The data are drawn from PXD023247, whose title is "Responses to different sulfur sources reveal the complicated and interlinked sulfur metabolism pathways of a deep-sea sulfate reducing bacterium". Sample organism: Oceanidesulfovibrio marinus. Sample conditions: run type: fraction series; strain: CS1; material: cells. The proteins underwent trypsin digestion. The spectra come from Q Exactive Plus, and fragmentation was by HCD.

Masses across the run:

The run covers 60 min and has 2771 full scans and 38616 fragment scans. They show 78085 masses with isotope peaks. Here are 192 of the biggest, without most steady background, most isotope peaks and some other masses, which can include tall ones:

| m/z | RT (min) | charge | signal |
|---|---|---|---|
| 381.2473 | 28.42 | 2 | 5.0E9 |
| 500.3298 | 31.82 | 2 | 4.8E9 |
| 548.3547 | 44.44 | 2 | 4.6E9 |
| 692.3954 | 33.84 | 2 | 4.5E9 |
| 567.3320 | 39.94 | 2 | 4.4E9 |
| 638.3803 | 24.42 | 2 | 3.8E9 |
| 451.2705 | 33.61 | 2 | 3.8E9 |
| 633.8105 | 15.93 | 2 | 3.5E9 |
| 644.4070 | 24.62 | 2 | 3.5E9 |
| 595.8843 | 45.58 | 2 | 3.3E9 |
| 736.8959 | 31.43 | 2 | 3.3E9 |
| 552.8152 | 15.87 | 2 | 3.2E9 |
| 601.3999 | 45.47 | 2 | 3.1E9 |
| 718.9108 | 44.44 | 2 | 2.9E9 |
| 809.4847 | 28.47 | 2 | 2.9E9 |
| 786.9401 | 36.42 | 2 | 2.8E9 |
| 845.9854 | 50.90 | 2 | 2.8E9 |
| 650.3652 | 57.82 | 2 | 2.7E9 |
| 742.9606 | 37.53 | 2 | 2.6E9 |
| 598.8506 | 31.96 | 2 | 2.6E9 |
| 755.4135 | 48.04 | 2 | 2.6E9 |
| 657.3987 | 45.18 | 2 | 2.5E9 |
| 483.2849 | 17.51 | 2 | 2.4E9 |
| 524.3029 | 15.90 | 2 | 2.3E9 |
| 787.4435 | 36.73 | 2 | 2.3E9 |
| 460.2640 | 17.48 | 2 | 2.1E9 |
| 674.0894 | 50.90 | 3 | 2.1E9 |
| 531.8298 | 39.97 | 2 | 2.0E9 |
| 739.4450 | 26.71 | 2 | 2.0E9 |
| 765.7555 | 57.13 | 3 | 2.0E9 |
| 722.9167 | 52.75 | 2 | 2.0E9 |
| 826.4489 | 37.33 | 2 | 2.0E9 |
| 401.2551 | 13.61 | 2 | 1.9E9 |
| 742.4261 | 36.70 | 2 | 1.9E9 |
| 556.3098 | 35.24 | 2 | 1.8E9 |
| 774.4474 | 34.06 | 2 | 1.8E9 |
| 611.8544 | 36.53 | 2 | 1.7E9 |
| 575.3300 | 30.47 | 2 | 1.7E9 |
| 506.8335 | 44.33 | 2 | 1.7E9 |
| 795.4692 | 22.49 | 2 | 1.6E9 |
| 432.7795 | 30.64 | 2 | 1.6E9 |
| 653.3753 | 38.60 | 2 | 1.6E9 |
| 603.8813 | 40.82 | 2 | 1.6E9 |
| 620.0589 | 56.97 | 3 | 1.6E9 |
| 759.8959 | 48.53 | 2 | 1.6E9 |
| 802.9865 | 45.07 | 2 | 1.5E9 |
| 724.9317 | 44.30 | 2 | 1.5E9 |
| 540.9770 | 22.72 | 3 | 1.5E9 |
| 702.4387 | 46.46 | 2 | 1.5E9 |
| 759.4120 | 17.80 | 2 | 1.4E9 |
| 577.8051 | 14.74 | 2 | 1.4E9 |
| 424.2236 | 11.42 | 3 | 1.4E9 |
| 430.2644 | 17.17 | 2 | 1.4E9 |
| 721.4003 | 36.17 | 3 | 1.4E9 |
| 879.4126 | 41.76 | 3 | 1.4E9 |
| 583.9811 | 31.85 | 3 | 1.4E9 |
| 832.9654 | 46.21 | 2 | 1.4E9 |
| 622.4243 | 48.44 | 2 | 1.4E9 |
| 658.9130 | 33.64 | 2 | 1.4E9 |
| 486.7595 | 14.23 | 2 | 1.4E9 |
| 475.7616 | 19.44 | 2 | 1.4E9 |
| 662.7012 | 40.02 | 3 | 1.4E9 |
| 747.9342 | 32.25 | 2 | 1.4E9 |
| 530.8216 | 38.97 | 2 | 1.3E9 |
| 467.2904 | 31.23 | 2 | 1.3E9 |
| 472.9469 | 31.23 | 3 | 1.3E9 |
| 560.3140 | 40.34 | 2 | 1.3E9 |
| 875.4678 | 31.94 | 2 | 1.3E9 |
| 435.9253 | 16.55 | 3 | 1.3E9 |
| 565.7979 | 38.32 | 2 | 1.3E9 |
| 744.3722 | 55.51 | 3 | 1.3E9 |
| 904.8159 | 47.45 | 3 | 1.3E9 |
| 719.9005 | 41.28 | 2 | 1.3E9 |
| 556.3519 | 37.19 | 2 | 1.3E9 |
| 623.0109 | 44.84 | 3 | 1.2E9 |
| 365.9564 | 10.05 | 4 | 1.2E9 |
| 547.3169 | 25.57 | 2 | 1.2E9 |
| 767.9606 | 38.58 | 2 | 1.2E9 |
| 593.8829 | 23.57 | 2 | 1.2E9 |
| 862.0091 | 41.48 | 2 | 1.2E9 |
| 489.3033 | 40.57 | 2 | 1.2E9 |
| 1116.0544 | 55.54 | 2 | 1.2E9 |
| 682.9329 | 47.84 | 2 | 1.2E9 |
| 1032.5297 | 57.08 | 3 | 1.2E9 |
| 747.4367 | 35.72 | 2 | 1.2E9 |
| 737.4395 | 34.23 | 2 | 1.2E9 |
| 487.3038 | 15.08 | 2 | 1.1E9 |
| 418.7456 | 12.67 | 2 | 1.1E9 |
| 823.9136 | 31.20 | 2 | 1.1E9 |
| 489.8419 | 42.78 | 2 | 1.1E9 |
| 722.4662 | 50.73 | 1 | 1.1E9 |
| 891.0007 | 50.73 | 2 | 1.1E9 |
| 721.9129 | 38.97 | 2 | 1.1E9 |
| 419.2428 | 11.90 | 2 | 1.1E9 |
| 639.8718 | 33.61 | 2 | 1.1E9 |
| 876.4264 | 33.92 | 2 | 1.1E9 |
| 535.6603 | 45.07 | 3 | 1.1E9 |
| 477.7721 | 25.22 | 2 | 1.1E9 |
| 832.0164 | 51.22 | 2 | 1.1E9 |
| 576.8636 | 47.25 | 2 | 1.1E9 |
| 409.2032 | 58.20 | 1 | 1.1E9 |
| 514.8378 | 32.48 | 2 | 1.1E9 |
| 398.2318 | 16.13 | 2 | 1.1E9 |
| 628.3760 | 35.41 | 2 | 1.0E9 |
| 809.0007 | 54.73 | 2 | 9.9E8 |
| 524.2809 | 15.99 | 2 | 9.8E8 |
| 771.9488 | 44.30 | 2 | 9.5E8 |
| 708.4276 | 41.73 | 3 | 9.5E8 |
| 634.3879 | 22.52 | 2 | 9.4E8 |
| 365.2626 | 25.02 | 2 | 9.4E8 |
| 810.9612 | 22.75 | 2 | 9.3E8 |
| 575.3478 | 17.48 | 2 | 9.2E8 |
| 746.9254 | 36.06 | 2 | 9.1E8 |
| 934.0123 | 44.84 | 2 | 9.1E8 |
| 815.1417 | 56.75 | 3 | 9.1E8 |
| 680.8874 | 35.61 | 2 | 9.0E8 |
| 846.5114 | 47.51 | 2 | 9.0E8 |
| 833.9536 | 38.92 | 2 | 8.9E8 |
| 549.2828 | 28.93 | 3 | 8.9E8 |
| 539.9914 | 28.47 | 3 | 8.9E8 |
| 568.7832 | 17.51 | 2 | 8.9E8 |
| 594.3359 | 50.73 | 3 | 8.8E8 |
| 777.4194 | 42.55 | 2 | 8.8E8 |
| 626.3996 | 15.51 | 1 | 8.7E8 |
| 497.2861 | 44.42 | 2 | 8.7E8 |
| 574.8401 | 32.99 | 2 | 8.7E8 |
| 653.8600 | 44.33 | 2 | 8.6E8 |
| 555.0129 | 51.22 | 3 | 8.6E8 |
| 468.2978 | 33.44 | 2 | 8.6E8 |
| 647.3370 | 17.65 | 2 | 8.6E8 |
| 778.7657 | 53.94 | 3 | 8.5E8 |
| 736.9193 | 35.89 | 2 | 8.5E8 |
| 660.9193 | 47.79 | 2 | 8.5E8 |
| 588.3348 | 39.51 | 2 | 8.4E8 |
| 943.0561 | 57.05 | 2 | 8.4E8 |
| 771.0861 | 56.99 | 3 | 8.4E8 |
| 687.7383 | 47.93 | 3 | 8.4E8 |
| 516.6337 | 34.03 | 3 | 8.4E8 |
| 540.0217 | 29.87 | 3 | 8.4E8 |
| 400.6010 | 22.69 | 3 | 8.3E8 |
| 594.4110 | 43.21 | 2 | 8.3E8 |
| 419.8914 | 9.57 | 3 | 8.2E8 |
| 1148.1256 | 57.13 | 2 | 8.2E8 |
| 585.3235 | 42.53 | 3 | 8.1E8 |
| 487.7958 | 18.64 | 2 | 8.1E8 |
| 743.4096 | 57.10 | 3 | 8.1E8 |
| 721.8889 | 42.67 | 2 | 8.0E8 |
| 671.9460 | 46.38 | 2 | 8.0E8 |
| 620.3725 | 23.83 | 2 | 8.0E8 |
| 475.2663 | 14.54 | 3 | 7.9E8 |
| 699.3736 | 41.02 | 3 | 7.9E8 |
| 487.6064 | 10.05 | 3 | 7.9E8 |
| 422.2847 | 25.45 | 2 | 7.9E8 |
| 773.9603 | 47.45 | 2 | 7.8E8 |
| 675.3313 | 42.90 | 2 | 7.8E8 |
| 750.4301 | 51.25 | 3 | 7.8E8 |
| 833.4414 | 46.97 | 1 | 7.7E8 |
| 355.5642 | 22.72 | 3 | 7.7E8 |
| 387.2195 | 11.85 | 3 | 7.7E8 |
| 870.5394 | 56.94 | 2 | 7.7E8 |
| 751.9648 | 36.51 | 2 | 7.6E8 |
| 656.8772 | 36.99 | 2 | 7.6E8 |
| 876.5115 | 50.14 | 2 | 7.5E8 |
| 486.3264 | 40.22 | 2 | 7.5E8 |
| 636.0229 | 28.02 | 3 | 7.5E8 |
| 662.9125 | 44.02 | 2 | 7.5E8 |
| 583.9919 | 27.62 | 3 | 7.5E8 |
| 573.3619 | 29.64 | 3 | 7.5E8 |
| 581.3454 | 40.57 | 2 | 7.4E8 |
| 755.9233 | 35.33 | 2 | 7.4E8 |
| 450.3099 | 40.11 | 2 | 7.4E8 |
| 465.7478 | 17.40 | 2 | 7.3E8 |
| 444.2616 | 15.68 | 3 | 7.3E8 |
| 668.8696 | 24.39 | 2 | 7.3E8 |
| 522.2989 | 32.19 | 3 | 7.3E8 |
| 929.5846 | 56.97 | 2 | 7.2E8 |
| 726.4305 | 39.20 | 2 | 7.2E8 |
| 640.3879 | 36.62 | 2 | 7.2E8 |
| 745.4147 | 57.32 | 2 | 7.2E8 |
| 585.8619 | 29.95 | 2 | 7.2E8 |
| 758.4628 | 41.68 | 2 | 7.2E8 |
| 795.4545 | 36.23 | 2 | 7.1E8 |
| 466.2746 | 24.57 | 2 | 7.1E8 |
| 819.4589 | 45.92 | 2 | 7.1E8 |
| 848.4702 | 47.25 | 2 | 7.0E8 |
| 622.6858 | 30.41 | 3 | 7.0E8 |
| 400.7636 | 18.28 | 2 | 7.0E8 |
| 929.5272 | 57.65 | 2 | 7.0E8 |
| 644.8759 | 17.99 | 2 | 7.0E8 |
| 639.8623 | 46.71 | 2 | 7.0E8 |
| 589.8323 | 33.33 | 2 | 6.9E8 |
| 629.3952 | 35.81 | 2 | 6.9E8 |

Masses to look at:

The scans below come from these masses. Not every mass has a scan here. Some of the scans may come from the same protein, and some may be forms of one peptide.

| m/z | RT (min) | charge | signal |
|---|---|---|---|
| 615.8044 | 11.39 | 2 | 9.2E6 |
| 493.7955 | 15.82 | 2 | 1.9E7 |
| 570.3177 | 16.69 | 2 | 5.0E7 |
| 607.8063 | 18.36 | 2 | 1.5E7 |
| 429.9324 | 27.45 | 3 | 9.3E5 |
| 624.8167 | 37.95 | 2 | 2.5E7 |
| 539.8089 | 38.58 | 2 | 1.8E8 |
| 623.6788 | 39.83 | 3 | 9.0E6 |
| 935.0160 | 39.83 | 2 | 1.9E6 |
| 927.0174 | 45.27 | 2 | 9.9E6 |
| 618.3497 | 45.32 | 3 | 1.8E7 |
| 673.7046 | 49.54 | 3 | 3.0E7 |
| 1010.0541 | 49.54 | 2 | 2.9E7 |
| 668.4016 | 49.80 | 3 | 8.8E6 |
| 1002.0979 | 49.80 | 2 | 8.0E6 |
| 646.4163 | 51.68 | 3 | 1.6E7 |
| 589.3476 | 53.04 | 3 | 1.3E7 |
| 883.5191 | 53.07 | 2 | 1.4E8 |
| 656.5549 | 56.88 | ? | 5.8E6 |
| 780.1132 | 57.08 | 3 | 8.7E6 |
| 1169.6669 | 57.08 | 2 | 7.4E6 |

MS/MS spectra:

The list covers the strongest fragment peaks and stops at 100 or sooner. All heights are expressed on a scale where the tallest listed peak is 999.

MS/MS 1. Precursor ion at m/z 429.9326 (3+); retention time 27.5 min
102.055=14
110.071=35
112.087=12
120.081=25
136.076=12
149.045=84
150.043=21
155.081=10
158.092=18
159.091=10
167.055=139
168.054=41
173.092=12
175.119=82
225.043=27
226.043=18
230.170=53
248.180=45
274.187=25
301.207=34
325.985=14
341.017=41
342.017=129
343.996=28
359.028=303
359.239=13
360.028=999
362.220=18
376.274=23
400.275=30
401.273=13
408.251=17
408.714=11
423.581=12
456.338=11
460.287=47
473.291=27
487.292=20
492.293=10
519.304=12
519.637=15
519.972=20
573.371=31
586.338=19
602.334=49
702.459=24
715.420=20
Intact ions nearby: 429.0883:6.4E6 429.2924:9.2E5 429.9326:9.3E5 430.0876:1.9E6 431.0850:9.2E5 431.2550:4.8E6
Proposed peptide: K(tmt)DELLTAIR
Certainty: 80%
Runners-up: (tmt)-KDELLTAIR, probability 5%
From: Carbamoyl phosphate synthase large chain (carB, A0ABX6NID7)
Assignments under the best match: [(175.119, "y1"), (230.170, "whole tag"), (602.334, "b3"), (460.287, "y4"), (573.371, "y5"), (473.291, "b2"), (715.420, "b4"), (158.092, "y1-NH3"), (408.251, "y7++"), (102.055, "imm. E"), (359.239, "y3"), (112.087, "imm. R-NH3")]

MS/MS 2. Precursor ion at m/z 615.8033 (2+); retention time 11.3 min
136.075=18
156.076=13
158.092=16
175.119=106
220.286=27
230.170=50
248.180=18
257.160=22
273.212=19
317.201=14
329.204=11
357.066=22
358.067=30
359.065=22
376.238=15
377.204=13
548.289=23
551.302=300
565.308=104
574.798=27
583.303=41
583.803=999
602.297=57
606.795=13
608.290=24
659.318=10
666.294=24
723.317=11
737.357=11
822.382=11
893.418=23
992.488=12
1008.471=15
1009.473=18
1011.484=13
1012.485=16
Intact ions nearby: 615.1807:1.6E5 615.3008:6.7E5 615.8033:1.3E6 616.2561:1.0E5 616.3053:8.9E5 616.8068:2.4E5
Proposed peptide: (tmt)-SSM(ox)DGYAVR
Certainty: 99%
Runners-up: nothing close
From: Molybdopterin molybdenumtransferase (E8L03_06910, A0ABX6NDJ7)
Assignments: [(583.803, "parent-CH4SO++"), (175.119, "y1"), (565.308, "y5"), (602.297, "b4-CH4SO"), (230.170, "whole tag"), (666.294, "b4"), (893.418, "b7-CH4SO"), (257.160, "y2-NH3"), (136.075, "imm. Y"), (158.092, "y1-NH3"), (376.238, "a2"), (317.201, "b1"), (606.795, "parent-H2O++"), (992.488, "b8-CH4SO"), (822.382, "b6-CH4SO"), (723.317, "b5"), (659.318, "b5-CH4SO")]

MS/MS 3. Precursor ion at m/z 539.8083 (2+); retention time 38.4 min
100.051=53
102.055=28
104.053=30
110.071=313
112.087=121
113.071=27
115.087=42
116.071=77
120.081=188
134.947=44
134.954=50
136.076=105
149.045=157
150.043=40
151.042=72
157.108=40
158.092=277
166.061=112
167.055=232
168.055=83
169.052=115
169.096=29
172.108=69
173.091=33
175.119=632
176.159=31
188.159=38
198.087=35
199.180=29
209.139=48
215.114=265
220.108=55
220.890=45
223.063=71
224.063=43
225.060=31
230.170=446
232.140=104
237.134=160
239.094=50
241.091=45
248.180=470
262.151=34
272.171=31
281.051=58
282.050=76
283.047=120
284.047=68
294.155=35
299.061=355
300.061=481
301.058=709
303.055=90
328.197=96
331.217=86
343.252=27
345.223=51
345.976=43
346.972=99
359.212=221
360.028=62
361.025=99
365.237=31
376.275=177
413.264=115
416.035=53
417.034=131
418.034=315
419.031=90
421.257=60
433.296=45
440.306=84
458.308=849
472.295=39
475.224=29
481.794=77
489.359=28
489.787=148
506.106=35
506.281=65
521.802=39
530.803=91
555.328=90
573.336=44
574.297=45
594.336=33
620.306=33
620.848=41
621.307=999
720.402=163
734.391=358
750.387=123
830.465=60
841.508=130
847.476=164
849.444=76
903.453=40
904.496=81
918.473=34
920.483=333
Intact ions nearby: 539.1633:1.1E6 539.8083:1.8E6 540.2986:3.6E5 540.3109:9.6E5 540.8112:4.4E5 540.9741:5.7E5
Proposed peptide: (tmt)-EFDILGR
Certainty: 99%
Runners-up: nothing close
From: Carbamoyl phosphate synthase large chain (carB, A0ABX6NID7)
Assignments: [(621.307, "b3"), (458.308, "y4"), (175.119, "y1"), (230.170, "whole tag"), (734.391, "b4"), (158.092, "y1-NH3"), (215.114, "y2-NH3"), (359.212, "b1"), (120.081, "imm. F"), (847.476, "b5"), (720.402, "y6"), (112.087, "imm. R-NH3"), (232.140, "y2"), (328.197, "y3-NH3"), (530.803, "parent-H2O++"), (555.328, "y5-H2O"), (331.217, "a1"), (904.496, "b6"), (506.281, "b2"), (345.223, "y3"), (573.336, "y5"), (157.108, "y1-H2O"), (102.055, "imm. E")]

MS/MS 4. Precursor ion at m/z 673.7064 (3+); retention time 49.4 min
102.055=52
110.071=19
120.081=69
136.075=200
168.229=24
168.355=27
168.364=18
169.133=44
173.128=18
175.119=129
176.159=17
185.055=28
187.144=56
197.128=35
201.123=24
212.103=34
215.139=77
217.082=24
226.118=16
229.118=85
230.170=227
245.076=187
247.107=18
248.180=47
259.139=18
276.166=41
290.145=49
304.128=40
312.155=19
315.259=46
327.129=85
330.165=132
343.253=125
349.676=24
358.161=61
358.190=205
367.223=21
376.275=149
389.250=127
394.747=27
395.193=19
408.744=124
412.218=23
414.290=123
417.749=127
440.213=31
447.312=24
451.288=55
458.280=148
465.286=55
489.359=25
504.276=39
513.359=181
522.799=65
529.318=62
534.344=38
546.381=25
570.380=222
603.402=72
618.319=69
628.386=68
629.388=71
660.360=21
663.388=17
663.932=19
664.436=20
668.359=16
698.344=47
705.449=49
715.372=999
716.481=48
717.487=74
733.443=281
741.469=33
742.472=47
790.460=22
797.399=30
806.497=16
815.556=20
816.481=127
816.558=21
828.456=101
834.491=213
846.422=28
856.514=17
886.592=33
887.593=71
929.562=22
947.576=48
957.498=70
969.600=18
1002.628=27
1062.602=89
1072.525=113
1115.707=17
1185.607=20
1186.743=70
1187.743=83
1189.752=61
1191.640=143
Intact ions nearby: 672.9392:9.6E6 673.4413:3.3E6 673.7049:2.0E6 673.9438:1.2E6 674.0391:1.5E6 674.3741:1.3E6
Proposed peptide: (tmt)-LAVGYTLDEIPNDITR
Certainty: 99%
Runners-up: nothing close
From: Carbamoyl phosphate synthase large chain (carB, A0ABX6NID7)
Assignments: [(715.372, "y6"), (733.443, "b5"), (230.170, "whole tag"), (570.380, "b4"), (834.491, "b6"), (358.190, "y6++"), (136.075, "imm. Y"), (245.076, "internal DE"), (513.359, "b3"), (1191.640, "b9"), (330.165, "internal TLD"), (175.119, "y1"), (389.250, "y3"), (816.481, "b6-H2O"), (343.253, "b1"), (414.290, "b2"), (1072.525, "y9"), (828.456, "y7"), (1062.602, "b8"), (229.118, "internal LD"), (327.129, "internal PND"), (215.139, "internal TL"), (957.498, "y8"), (618.319, "y5"), (358.161, "internal LDE"), (187.144, "internal TL-CO"), (102.055, "imm. E"), (705.449, "a5"), (947.576, "b7"), (698.344, "y6-NH3"), (315.259, "a1"), (276.166, "y2"), (504.276, "y4"), (197.128, "internal TL-H2O"), (212.103, "internal PN"), (440.213, "internal IPND"), (201.123, "internal LD-CO"), (217.082, "internal DE-CO"), (349.676, "y6-NH3++"), (929.562, "b7-H2O"), (1185.607, "y10"), (312.155, "internal TLD-H2O"), (259.139, "y2-NH3"), (806.497, "a6")]

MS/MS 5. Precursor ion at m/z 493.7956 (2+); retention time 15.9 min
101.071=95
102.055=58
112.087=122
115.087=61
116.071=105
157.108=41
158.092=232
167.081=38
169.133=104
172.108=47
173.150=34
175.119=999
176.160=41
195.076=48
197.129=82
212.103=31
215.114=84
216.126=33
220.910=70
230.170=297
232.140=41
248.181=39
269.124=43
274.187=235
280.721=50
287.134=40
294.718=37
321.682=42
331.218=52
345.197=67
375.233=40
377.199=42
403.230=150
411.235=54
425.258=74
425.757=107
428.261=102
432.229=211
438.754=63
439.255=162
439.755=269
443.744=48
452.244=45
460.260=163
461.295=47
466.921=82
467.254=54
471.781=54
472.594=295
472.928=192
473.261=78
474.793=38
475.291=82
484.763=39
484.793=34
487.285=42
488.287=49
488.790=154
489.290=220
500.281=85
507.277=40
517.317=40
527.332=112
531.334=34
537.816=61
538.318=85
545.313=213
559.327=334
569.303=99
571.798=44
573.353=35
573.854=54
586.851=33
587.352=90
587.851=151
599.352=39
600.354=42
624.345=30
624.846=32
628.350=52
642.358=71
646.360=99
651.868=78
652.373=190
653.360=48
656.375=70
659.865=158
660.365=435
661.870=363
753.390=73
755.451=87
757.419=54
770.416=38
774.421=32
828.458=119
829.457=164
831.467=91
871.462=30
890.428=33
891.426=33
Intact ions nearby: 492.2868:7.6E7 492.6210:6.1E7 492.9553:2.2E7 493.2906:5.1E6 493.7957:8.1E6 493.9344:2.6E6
Proposed peptide: (tmt)-TEVPVGR
Certainty: 99%
Runners-up: nothing close
From: Molybdopterin molybdenumtransferase (E8L03_06910, A0ABX6NDJ7)
Assignments: [(175.119, "y1"), (559.327, "b3"), (230.170, "whole tag"), (158.092, "y1-NH3"), (460.260, "b2"), (112.087, "imm. R-NH3"), (527.332, "y5"), (428.261, "y4"), (755.451, "b5"), (215.114, "y2-NH3"), (656.375, "b4"), (102.055, "imm. E"), (411.235, "y4-NH3"), (331.218, "b1"), (232.140, "y2"), (157.108, "y1-H2O"), (484.793, "parent-H2O++"), (531.334, "a3")]

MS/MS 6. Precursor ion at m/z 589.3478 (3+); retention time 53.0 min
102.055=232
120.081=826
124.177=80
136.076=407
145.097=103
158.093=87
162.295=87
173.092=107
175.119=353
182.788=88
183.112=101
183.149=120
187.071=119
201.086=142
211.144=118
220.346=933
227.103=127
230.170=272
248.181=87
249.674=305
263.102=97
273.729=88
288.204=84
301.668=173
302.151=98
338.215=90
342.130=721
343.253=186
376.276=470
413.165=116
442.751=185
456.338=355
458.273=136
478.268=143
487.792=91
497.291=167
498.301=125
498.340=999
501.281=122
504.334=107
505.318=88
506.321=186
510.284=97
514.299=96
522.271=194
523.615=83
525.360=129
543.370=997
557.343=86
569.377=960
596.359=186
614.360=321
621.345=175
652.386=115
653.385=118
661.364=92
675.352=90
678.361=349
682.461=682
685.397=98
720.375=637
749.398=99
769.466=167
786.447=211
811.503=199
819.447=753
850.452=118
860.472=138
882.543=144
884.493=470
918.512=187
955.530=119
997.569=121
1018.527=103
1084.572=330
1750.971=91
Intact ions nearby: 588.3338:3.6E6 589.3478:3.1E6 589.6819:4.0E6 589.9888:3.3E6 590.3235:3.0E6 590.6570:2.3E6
Proposed peptide: (tmt)-LISPEDAELAPILR
Certainty: 99%
Runners-up: nothing close
From: Carbamoyl phosphate synthase large chain (carB, A0ABX6NID7)
Assignments: [(498.340, "y4"), (543.370, "b3"), (569.377, "y5"), (342.130, "internal PED"), (682.461, "y6"), (884.493, "b6"), (456.338, "b2"), (175.119, "y1"), (1084.572, "b8"), (249.674, "y4++"), (230.170, "whole tag"), (102.055, "imm. E"), (811.503, "y7"), (343.253, "b1"), (769.466, "b5"), (882.543, "y8"), (525.360, "b3-H2O"), (997.569, "y9"), (955.530, "b7"), (413.165, "internal PEDA"), (158.093, "y1-NH3"), (288.204, "y2")]
Probably mixed in: (tmt)-DLFDVVTAGVVTM(ox)R (3+, m/z 589.99): y4 522.271, y6 678.361, b4 720.375, y7 749.398, b5 819.447, b6 918.512

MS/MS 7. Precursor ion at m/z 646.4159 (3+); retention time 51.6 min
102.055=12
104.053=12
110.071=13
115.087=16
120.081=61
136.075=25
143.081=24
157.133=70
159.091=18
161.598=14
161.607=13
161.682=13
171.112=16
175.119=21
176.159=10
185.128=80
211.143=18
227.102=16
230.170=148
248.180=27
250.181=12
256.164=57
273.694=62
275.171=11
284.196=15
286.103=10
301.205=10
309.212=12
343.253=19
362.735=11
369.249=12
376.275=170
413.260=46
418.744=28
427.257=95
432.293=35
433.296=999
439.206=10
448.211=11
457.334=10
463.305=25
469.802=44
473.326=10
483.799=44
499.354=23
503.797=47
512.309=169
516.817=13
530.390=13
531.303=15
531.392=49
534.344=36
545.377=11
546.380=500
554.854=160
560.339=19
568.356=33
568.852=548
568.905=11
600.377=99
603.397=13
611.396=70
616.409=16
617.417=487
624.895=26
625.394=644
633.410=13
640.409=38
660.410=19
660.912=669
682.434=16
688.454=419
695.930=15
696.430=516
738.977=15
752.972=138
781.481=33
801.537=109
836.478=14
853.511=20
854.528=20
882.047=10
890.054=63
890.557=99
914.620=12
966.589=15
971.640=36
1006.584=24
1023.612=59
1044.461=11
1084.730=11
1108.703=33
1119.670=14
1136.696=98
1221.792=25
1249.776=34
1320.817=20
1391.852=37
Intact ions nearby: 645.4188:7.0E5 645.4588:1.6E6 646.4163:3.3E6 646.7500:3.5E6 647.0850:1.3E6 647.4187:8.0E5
Proposed peptide: (tmt)-LRPQEIGLLAALGK(tmt)
Certainty: 99%
Runners-up: nothing close
From: Molybdopterin molybdenumtransferase (E8L03_06910, A0ABX6NDJ7)
Assignments: [(433.296, "y2"), (660.912, "b10++"), (625.394, "b9++"), (568.852, "b8++"), (696.430, "b11++"), (546.380, "y3"), (617.417, "y4"), (688.454, "y5"), (376.275, "y1"), (512.309, "b7++"), (230.170, "whole tag"), (752.972, "b12++"), (801.537, "y6"), (1136.696, "b8"), (427.257, "b5++"), (185.128, "internal LA"), (157.133, "internal LA-CO"), (273.694, "y3++"), (1023.612, "b7"), (256.164, "internal LAA"), (503.797, "b7-NH3++"), (483.799, "b6++"), (640.409, "parent-H2O+++"), (1391.852, "b11"), (971.640, "y8"), (1249.776, "b9"), (1108.703, "a8"), (781.481, "b13++"), (418.744, "b5-NH3++"), (1221.792, "a9"), (1006.584, "b7-NH3"), (143.081, "internal AA"), (499.354, "b2"), (853.511, "b5"), (1320.817, "b10"), (560.339, "b8-NH3++"), (343.253, "b1"), (171.112, "internal IG"), (115.087, "internal AA-CO"), (966.589, "b6"), (284.196, "internal IGL"), (1119.670, "b8-NH3"), (836.478, "b5-NH3"), (250.181, "b2++"), (309.212, "y4++"), (369.249, "internal LLAA"), (914.620, "y7"), (102.055, "imm. E"), (362.735, "b4++"), (1084.730, "y9")]

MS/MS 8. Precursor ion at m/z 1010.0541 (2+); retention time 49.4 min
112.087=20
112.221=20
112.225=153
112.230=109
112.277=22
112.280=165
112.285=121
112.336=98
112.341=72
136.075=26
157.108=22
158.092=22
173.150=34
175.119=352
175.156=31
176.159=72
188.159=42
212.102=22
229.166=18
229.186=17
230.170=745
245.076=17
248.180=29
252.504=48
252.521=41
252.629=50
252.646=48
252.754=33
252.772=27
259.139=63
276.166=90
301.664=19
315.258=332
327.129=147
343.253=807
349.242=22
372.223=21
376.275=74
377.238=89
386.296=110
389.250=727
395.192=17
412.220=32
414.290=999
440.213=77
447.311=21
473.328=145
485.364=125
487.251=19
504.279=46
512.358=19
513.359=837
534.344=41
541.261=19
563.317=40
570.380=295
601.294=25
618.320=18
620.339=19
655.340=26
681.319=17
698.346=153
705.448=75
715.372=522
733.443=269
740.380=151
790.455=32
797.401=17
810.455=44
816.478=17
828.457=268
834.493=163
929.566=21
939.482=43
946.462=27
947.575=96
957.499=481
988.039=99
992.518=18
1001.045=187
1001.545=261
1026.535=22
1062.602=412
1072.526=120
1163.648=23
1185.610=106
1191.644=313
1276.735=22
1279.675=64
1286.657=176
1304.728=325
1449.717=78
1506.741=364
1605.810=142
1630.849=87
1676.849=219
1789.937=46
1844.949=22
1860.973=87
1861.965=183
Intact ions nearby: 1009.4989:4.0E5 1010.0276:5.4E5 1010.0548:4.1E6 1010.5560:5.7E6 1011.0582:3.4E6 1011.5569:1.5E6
Same neutral mass as scan 4, in a different charge state and at about the same time. Shared peaks include scan 4's y3, y4, y5, y6, y7, y8, y9 and y10.
Proposed peptide: (tmt)-LAVGYTLDEIPNDITR
Certainty: 99%
Runners-up: nothing close
From: Carbamoyl phosphate synthase large chain (carB, A0ABX6NID7)
Assignments: [(414.290, "b2"), (513.359, "b3"), (343.253, "b1"), (230.170, "whole tag"), (389.250, "y3"), (715.372, "y6"), (957.499, "y8"), (1062.602, "b8"), (1506.741, "y13"), (175.119, "y1"), (315.258, "a1"), (1304.728, "b10"), (1191.644, "b9"), (570.380, "b4"), (733.443, "b5"), (828.457, "y7"), (1001.545, "parent-NH3++"), (1676.849, "y15"), (1001.045, "parent-H2O++"), (1286.657, "y11"), (834.493, "b6"), (698.346, "y6-NH3"), (327.129, "internal PND"), (1605.810, "y14"), (485.364, "a3"), (1072.526, "y9"), (386.296, "a2"), (1185.610, "y10"), (947.575, "b7"), (276.166, "y2"), (1630.849, "b13"), (1449.717, "y12"), (440.213, "internal IPND"), (705.448, "a5"), (259.139, "y2-NH3"), (504.279, "y4"), (939.482, "y8-H2O"), (136.075, "imm. Y"), (601.294, "y5-NH3"), (1163.648, "a9"), (1276.735, "a10"), (157.108, "y1-H2O"), (158.092, "y1-NH3"), (212.102, "internal PN"), (929.566, "b7-H2O"), (372.223, "y3-NH3"), (112.087, "imm. R-NH3"), (541.261, "internal PNDIT"), (487.251, "y4-NH3"), (618.320, "y5"), (816.478, "b6-H2O"), (245.076, "internal DE")]

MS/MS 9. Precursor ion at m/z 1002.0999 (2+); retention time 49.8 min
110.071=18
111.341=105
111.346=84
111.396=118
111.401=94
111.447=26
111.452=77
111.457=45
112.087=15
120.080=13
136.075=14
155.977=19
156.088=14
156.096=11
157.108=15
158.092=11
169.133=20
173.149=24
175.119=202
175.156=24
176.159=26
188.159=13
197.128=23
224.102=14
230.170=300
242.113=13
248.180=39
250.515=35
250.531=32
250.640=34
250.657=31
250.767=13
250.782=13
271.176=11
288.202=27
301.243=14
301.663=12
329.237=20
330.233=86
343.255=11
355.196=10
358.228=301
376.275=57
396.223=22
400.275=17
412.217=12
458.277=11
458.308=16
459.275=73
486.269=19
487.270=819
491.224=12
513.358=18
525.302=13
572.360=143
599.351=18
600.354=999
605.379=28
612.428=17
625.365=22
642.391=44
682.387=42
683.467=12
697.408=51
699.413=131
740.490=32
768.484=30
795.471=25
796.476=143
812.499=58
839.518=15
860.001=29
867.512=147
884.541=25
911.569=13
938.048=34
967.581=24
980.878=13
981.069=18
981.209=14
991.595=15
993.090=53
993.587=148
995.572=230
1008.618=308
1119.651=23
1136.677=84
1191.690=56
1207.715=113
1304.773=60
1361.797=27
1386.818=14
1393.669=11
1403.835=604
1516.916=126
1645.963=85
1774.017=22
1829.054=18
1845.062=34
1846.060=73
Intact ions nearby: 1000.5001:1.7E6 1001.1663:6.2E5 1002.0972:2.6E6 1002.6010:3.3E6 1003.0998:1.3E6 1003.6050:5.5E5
Proposed peptide: (tmt)-QELPVAQPVLGPSGLLR
Certainty: 99%
Runners-up: nothing close
From: Molybdopterin molybdenumtransferase (E8L03_06910, A0ABX6NDJ7)
Assignments: [(600.354, "b3"), (487.270, "b2"), (1403.835, "y14"), (1008.618, "y10"), (358.228, "b1"), (230.170, "whole tag"), (995.572, "b7"), (175.119, "y1"), (993.587, "parent-NH3++"), (867.512, "b6"), (572.360, "a3"), (796.476, "b5"), (699.413, "y7"), (1516.916, "y15"), (1207.715, "y12"), (330.233, "a1"), (1645.963, "y16"), (1136.677, "y11"), (459.275, "a2"), (1304.773, "b10"), (812.499, "y8"), (1191.690, "b9"), (993.090, "parent-H2O++"), (697.408, "b4"), (642.391, "y6"), (682.387, "y7-NH3"), (768.484, "a5"), (288.202, "y2"), (1361.797, "b11"), (795.471, "y8-NH3"), (967.581, "a7"), (197.128, "internal PV"), (1119.651, "y11-NH3"), (625.365, "y6-NH3"), (396.223, "internal PVAQ"), (169.133, "internal PV-CO"), (458.308, "y4"), (157.108, "y1-H2O"), (839.518, "a6"), (991.595, "y10-NH3"), (112.087, "imm. R-NH3"), (224.102, "internal GPS-H2O"), (1386.818, "y14-NH3"), (911.569, "y9"), (242.113, "internal GPS"), (271.176, "y2-NH3"), (158.092, "y1-NH3"), (355.196, "internal LGPS")]

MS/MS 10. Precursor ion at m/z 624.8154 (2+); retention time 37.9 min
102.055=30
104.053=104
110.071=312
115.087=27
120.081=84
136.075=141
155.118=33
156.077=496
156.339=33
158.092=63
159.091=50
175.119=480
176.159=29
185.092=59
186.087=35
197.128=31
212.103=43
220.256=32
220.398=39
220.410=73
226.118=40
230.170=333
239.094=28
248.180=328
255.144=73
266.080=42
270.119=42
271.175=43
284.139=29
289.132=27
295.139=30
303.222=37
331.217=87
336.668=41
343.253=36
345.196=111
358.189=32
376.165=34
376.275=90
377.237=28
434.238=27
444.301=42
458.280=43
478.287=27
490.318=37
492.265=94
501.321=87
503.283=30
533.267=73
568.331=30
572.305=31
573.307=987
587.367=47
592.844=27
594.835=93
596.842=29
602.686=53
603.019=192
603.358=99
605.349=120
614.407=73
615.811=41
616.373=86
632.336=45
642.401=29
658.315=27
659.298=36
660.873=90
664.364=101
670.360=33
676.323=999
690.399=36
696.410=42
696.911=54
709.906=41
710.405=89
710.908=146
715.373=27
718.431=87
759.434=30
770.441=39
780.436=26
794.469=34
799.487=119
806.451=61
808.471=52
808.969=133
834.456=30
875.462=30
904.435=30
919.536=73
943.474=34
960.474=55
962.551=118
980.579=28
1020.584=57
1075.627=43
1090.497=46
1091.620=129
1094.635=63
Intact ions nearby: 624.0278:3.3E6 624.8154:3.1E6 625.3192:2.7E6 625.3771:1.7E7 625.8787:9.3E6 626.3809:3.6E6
Proposed peptide: (tmt)-DLDPWSMR
Certainty: 98%
Runners-up: nothing close
From: Carbamoyl phosphate synthase large chain (carB, A0ABX6NID7)
Assignments: [(676.323, "y5"), (573.307, "b3"), (175.119, "y1"), (230.170, "whole tag"), (345.196, "b1"), (104.053, "imm. M"), (158.092, "y1-NH3"), (159.091, "imm. W"), (458.280, "b2"), (615.811, "parent-H2O++"), (659.298, "y5-NH3"), (943.474, "b6"), (376.165, "y3-NH3"), (670.360, "b4"), (904.435, "y7"), (289.132, "y2-NH3"), (658.315, "y5-H2O")]

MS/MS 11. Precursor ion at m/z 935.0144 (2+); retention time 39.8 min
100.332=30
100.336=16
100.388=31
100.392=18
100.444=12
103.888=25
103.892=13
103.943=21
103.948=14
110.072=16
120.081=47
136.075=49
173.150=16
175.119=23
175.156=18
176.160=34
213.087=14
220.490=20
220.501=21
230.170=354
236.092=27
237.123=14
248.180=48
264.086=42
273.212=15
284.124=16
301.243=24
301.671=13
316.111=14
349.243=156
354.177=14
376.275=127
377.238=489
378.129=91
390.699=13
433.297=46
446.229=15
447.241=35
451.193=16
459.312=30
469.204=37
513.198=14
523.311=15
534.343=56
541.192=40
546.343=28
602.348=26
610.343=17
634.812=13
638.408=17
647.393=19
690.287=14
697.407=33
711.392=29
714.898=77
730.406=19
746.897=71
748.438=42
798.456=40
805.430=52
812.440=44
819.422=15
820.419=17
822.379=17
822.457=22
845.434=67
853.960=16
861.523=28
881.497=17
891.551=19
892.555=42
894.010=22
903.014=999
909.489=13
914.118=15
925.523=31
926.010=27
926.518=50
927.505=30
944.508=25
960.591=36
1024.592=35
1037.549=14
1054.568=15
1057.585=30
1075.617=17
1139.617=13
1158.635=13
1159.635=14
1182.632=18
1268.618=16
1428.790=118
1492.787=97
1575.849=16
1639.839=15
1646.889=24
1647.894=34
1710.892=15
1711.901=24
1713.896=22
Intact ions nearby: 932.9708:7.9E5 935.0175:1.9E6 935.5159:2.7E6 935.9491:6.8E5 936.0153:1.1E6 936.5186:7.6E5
Proposed peptide: (tmt)-FPGAQDVLTTSM(ox)K(tmt)
Certainty: 99%
Runners-up: nothing close
From: Carbamoyl phosphate synthase large chain (carB, A0ABX6NID7)
Assignments: [(903.014, "parent-CH4SO++"), (377.238, "b1"), (230.170, "whole tag"), (349.243, "a1"), (376.275, "y1"), (1428.790, "y12-CH4SO"), (1492.787, "y12"), (714.898, "y12-CH4SO++"), (746.897, "y12++"), (845.434, "b6"), (926.518, "parent-H2O++ iso1"), (120.081, "imm. F"), (812.440, "y5"), (748.438, "y5-CH4SO"), (469.204, "internal PGAQD"), (960.591, "y7-CH4SO"), (1024.592, "y7"), (925.523, "y6"), (1057.585, "b8"), (459.312, "y2-CH4SO"), (711.392, "y4"), (546.343, "y3-CH4SO"), (861.523, "y6-CH4SO"), (926.010, "parent-H2O++"), (602.348, "b4"), (944.508, "b7"), (647.393, "y4-CH4SO"), (730.406, "b5"), (610.343, "y3"), (1075.617, "y8-CH4SO"), (523.311, "y2"), (354.177, "internal PGAQ"), (1159.635, "b9 iso1"), (1158.635, "b9"), (1139.617, "y8")]

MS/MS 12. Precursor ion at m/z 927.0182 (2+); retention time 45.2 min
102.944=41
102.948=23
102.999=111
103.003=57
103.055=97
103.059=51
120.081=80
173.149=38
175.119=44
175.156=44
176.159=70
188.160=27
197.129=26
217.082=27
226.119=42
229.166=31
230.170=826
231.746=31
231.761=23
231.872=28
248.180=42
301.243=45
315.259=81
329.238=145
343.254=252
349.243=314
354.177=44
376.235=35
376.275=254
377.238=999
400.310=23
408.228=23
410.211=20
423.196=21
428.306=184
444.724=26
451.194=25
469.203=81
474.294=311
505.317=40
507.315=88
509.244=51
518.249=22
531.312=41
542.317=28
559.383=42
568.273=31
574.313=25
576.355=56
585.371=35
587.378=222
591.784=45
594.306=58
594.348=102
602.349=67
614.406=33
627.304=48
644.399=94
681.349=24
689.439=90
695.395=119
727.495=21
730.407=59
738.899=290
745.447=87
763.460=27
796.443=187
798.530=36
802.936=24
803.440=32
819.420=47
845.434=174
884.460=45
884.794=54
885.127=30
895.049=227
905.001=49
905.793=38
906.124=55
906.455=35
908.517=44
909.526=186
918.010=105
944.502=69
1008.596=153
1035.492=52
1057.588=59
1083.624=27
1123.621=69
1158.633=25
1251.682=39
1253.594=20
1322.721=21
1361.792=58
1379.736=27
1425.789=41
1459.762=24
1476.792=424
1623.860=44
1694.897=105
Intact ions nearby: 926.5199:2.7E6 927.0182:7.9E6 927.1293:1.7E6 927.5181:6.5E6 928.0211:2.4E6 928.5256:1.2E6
Against scan 11, the neutral mass is about 15.99 Da lighter. The peaks in common include scan 11's b1, b4, b5, b6, b7, b8, b9 and y1. Shifted by that mass: that scan's y2 to 507.315, y3 to 594.348, y4 to 695.395, y5 to 796.443, y6 to 909.526.
Proposed peptide: (tmt)-FPGAQDVLTTSMK(tmt)
Certainty: 99%
Runners-up: nothing close
From: Carbamoyl phosphate synthase large chain (carB, A0ABX6NID7)
Assignments: [(377.238, "b1"), (230.170, "whole tag"), (1476.792, "y12"), (349.243, "a1"), (474.294, "b2"), (738.899, "y12++"), (376.275, "y1"), (796.443, "y5"), (909.526, "y6"), (845.434, "b6"), (1008.596, "y7"), (695.395, "y4"), (918.010, "parent-H2O++"), (594.348, "y3"), (507.315, "y2"), (469.203, "internal PGAQD"), (120.081, "imm. F"), (1123.621, "y8"), (944.502, "b7"), (602.349, "b4"), (730.407, "b5"), (1057.588, "b8"), (354.177, "internal PGAQ"), (226.119, "internal PGA"), (531.312, "b3"), (1251.682, "y9"), (568.273, "internal PGAQDV"), (1379.736, "y11"), (1158.633, "b9"), (1322.721, "y10")]

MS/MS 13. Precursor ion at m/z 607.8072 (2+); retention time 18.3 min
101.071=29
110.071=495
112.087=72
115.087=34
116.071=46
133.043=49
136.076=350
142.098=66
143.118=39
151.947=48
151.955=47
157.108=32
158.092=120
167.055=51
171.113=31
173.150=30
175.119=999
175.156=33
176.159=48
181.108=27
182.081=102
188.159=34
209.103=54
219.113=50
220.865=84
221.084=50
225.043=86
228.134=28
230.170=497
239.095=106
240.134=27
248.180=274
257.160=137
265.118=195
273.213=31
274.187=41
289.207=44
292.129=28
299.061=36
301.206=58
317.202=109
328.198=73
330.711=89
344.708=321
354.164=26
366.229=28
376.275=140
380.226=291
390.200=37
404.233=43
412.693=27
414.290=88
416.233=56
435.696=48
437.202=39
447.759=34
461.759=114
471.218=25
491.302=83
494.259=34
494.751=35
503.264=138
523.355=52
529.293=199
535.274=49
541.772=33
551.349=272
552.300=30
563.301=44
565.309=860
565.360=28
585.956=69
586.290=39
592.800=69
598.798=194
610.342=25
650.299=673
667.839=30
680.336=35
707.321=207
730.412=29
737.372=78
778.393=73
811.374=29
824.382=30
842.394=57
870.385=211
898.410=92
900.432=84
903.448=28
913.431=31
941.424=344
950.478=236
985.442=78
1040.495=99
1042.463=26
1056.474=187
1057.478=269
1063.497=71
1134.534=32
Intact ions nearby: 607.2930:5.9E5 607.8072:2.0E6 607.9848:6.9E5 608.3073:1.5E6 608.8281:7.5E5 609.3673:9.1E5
Compared with scan 2, the neutral mass is about 15.99 Da lighter. Recurring here: that scan's b1, y1 and y5. Moved by the same mass: scan 2's b4 to 650.299, b5 to 707.321.
Proposed peptide: (tmt)-SSMDGYAVR
Certainty: 99%
Runners-up: nothing close
From: Molybdopterin molybdenumtransferase (E8L03_06910, A0ABX6NDJ7)
Assignments: [(175.119, "y1"), (565.309, "y5"), (650.299, "b4"), (230.170, "whole tag"), (136.076, "imm. Y"), (941.424, "b7"), (870.385, "b6"), (707.321, "b5"), (598.798, "parent-H2O++"), (257.160, "y2-NH3"), (158.092, "y1-NH3"), (317.202, "b1"), (1040.495, "b8"), (898.410, "y8"), (328.198, "y3-NH3"), (112.087, "imm. R-NH3"), (842.394, "a6"), (535.274, "b3"), (289.207, "a1"), (404.233, "b2"), (274.187, "y2"), (143.118, "internal AV-CO"), (680.336, "y6"), (157.108, "y1-H2O"), (913.431, "a7"), (171.113, "internal AV"), (811.374, "y7"), (292.129, "internal GYA")]

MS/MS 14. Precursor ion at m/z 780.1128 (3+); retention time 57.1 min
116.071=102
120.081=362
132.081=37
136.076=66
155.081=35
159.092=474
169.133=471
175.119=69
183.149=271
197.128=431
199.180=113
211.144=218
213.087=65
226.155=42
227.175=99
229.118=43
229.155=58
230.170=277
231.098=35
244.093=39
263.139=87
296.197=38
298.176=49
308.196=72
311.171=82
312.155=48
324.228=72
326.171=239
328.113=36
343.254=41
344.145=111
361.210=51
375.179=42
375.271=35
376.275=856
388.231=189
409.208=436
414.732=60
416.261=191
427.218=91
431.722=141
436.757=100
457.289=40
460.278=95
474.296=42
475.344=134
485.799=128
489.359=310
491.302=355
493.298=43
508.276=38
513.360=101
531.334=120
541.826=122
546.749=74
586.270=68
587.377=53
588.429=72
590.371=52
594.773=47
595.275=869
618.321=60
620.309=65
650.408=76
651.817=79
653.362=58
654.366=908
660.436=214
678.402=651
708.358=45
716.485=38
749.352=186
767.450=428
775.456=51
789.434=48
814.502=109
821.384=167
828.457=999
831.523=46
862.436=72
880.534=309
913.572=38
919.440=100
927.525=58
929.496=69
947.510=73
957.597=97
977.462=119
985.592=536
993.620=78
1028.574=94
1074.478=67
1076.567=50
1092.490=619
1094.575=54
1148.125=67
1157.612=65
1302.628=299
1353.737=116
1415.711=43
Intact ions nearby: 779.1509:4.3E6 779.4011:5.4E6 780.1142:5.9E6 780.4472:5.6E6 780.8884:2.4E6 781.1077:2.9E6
Proposed peptide: (tmt)-LTSFPPLPVETVPLSDALGR
Certainty: 99%
Runners-up: nothing close
From: Molybdopterin molybdenumtransferase (E8L03_06910, A0ABX6NDJ7)
Assignments: [(828.457, "y8"), (678.402, "b4"), (985.592, "b7"), (120.081, "imm. F"), (230.170, "whole tag"), (326.171, "internal PVE"), (416.261, "y4"), (531.334, "b3"), (1353.737, "y13"), (957.597, "a7"), (1028.574, "y10"), (427.218, "internal PVET"), (650.408, "a4"), (308.196, "internal PPL"), (175.119, "y1"), (1157.612, "y11"), (618.321, "y6"), (414.732, "y8++"), (927.525, "y9"), (775.456, "b5"), (298.176, "internal TVP"), (343.254, "b1")]

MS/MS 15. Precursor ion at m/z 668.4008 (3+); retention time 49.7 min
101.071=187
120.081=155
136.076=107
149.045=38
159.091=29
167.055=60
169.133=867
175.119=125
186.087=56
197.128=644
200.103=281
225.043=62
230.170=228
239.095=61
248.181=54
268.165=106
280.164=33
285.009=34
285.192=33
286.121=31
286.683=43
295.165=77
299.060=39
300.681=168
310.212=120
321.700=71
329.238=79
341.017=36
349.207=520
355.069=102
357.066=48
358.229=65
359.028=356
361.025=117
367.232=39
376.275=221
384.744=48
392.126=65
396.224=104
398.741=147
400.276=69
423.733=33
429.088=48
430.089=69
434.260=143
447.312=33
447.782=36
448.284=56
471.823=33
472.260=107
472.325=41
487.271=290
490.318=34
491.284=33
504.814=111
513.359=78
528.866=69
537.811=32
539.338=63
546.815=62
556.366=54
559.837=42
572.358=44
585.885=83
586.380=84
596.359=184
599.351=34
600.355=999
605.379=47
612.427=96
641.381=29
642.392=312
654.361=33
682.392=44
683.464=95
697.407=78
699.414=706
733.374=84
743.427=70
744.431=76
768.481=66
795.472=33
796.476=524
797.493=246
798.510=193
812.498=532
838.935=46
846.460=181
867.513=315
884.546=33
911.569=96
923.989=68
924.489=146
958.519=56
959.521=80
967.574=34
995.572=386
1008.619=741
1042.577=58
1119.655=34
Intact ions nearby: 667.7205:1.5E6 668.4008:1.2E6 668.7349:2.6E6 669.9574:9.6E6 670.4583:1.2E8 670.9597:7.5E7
The same neutral mass as scan 9, at another charge and at about the same time. The peaks in common include scan 9's b6, b7, y1, y6, y7, y8, y9 and y10.
Proposed peptide: (tmt)-QELPVAQPVLGPSGLLR
Certainty: 99%
Runners-up: nothing close
From: Molybdopterin molybdenumtransferase (E8L03_06910, A0ABX6NDJ7)
Assignments: [(600.355, "b3"), (1008.619, "y10"), (699.414, "y7"), (812.498, "y8"), (796.476, "b5"), (995.572, "b7"), (867.513, "b6"), (642.392, "y6"), (487.271, "b2"), (230.170, "whole tag"), (101.071, "imm. Q"), (175.119, "y1"), (310.212, "internal LPV"), (504.814, "y10++"), (268.165, "internal PVA"), (396.224, "internal PVAQ"), (911.569, "y9"), (697.407, "b4"), (321.700, "y6++"), (768.481, "a5"), (358.229, "b1"), (572.358, "a3"), (682.392, "y7-NH3"), (559.837, "y11-H2O++"), (367.232, "internal PVLG"), (967.574, "a7"), (1119.655, "y11-NH3"), (795.472, "y8-NH3")]

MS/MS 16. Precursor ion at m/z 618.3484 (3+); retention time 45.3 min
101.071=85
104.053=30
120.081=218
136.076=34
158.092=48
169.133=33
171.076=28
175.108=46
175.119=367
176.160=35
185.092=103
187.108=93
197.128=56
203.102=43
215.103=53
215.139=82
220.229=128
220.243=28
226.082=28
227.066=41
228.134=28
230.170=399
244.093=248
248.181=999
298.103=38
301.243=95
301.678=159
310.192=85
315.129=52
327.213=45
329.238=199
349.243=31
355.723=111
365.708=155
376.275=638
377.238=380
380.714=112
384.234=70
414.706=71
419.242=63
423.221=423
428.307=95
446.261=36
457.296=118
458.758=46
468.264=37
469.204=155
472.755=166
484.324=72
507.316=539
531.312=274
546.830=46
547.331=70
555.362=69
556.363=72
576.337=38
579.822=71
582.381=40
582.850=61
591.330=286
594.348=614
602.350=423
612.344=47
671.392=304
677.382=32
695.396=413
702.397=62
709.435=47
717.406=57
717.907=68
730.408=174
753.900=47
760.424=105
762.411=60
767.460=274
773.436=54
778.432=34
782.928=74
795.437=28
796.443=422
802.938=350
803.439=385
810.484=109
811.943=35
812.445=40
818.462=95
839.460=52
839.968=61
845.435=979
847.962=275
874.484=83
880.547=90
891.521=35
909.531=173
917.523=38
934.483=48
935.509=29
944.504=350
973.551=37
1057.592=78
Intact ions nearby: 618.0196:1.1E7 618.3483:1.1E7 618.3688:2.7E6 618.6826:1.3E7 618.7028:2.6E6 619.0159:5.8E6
The same neutral mass as scan 12, in a different charge state and at about the same time. Shared peaks include that scan's b7, b8, y1, y2, y3, y4, y5 and y6.
Proposed peptide: (tmt)-FPGAQDVLTTSMK(tmt)
Certainty: 99%
Runners-up: nothing close
From: Carbamoyl phosphate synthase large chain (carB, A0ABX6NID7)
Assignments: [(845.435, "b6"), (376.275, "y1"), (594.348, "y3"), (507.316, "y2"), (602.350, "b4"), (796.443, "y5"), (695.396, "y4"), (230.170, "whole tag"), (377.238, "b1"), (944.504, "b7"), (531.312, "b3"), (120.081, "imm. F"), (730.408, "b5"), (909.531, "y6"), (469.204, "internal PGAQD"), (101.071, "imm. Q"), (1057.592, "b8"), (315.129, "internal AQD"), (612.344, "parent-H2O+++"), (576.337, "y3-H2O"), (446.261, "y6-H2O++"), (891.521, "y6-H2O"), (778.432, "y5-H2O"), (677.382, "y4-H2O"), (349.243, "a1"), (104.053, "imm. M")]

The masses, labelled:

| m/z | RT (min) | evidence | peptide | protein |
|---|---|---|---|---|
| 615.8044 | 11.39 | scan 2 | (tmt)-SSM(ox)DGYAVR | Molybdopterin molybdenumtransferase (A0ABX6NDJ7) |
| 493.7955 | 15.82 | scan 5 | (tmt)-TEVPVGR | Molybdopterin molybdenumtransferase (A0ABX6NDJ7) |
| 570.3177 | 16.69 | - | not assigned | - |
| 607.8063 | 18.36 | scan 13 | (tmt)-SSMDGYAVR | Molybdopterin molybdenumtransferase (A0ABX6NDJ7) |
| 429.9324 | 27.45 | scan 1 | K(tmt)DELLTAIR (site uncertain) | carB |
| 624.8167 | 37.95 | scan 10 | (tmt)-DLDPWSMR | carB |
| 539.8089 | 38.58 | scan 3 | (tmt)-EFDILGR | carB |
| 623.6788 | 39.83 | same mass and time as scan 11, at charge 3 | (tmt)-FPGAQDVLTTSM(ox)K(tmt) | carB |
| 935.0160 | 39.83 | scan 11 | (tmt)-FPGAQDVLTTSM(ox)K(tmt) | carB |
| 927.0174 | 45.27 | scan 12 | (tmt)-FPGAQDVLTTSMK(tmt) | carB |
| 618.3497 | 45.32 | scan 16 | (tmt)-FPGAQDVLTTSMK(tmt) | carB |
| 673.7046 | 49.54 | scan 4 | (tmt)-LAVGYTLDEIPNDITR | carB |
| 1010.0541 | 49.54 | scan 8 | (tmt)-LAVGYTLDEIPNDITR | carB |
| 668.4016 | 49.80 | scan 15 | (tmt)-QELPVAQPVLGPSGLLR | Molybdopterin molybdenumtransferase (A0ABX6NDJ7) |
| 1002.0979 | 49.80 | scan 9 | (tmt)-QELPVAQPVLGPSGLLR | Molybdopterin molybdenumtransferase (A0ABX6NDJ7) |
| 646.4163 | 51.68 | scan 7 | (tmt)-LRPQEIGLLAALGK(tmt) | Molybdopterin molybdenumtransferase (A0ABX6NDJ7) |
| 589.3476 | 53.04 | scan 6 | (tmt)-LISPEDAELAPILR | carB |
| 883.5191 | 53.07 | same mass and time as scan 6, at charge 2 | (tmt)-LISPEDAELAPILR | carB |
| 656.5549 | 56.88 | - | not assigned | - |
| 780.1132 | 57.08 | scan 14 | (tmt)-LTSFPPLPVETVPLSDALGR | Molybdopterin molybdenumtransferase (A0ABX6NDJ7) |
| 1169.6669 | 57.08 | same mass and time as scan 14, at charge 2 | (tmt)-LTSFPPLPVETVPLSDALGR | Molybdopterin molybdenumtransferase (A0ABX6NDJ7) |

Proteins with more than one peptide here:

- Scans 1, 3, 4, 6, 8, 10, 11, 12 and 16: 6 peptides of Carbamoyl phosphate synthase large chain (carB, A0ABX6NID7). These scans cover residues 326-341, 366-378, 411-417, 428-436, 491-504 and 894-901 of its 1095 residues.
- Scans 2, 5, 7, 9, 13, 14 and 15: 5 peptides of Molybdopterin molybdenumtransferase (E8L03_06910, A0ABX6NDJ7). These scans cover residues 17-36, 54-62, 168-188 and 380-396 of its 436 residues.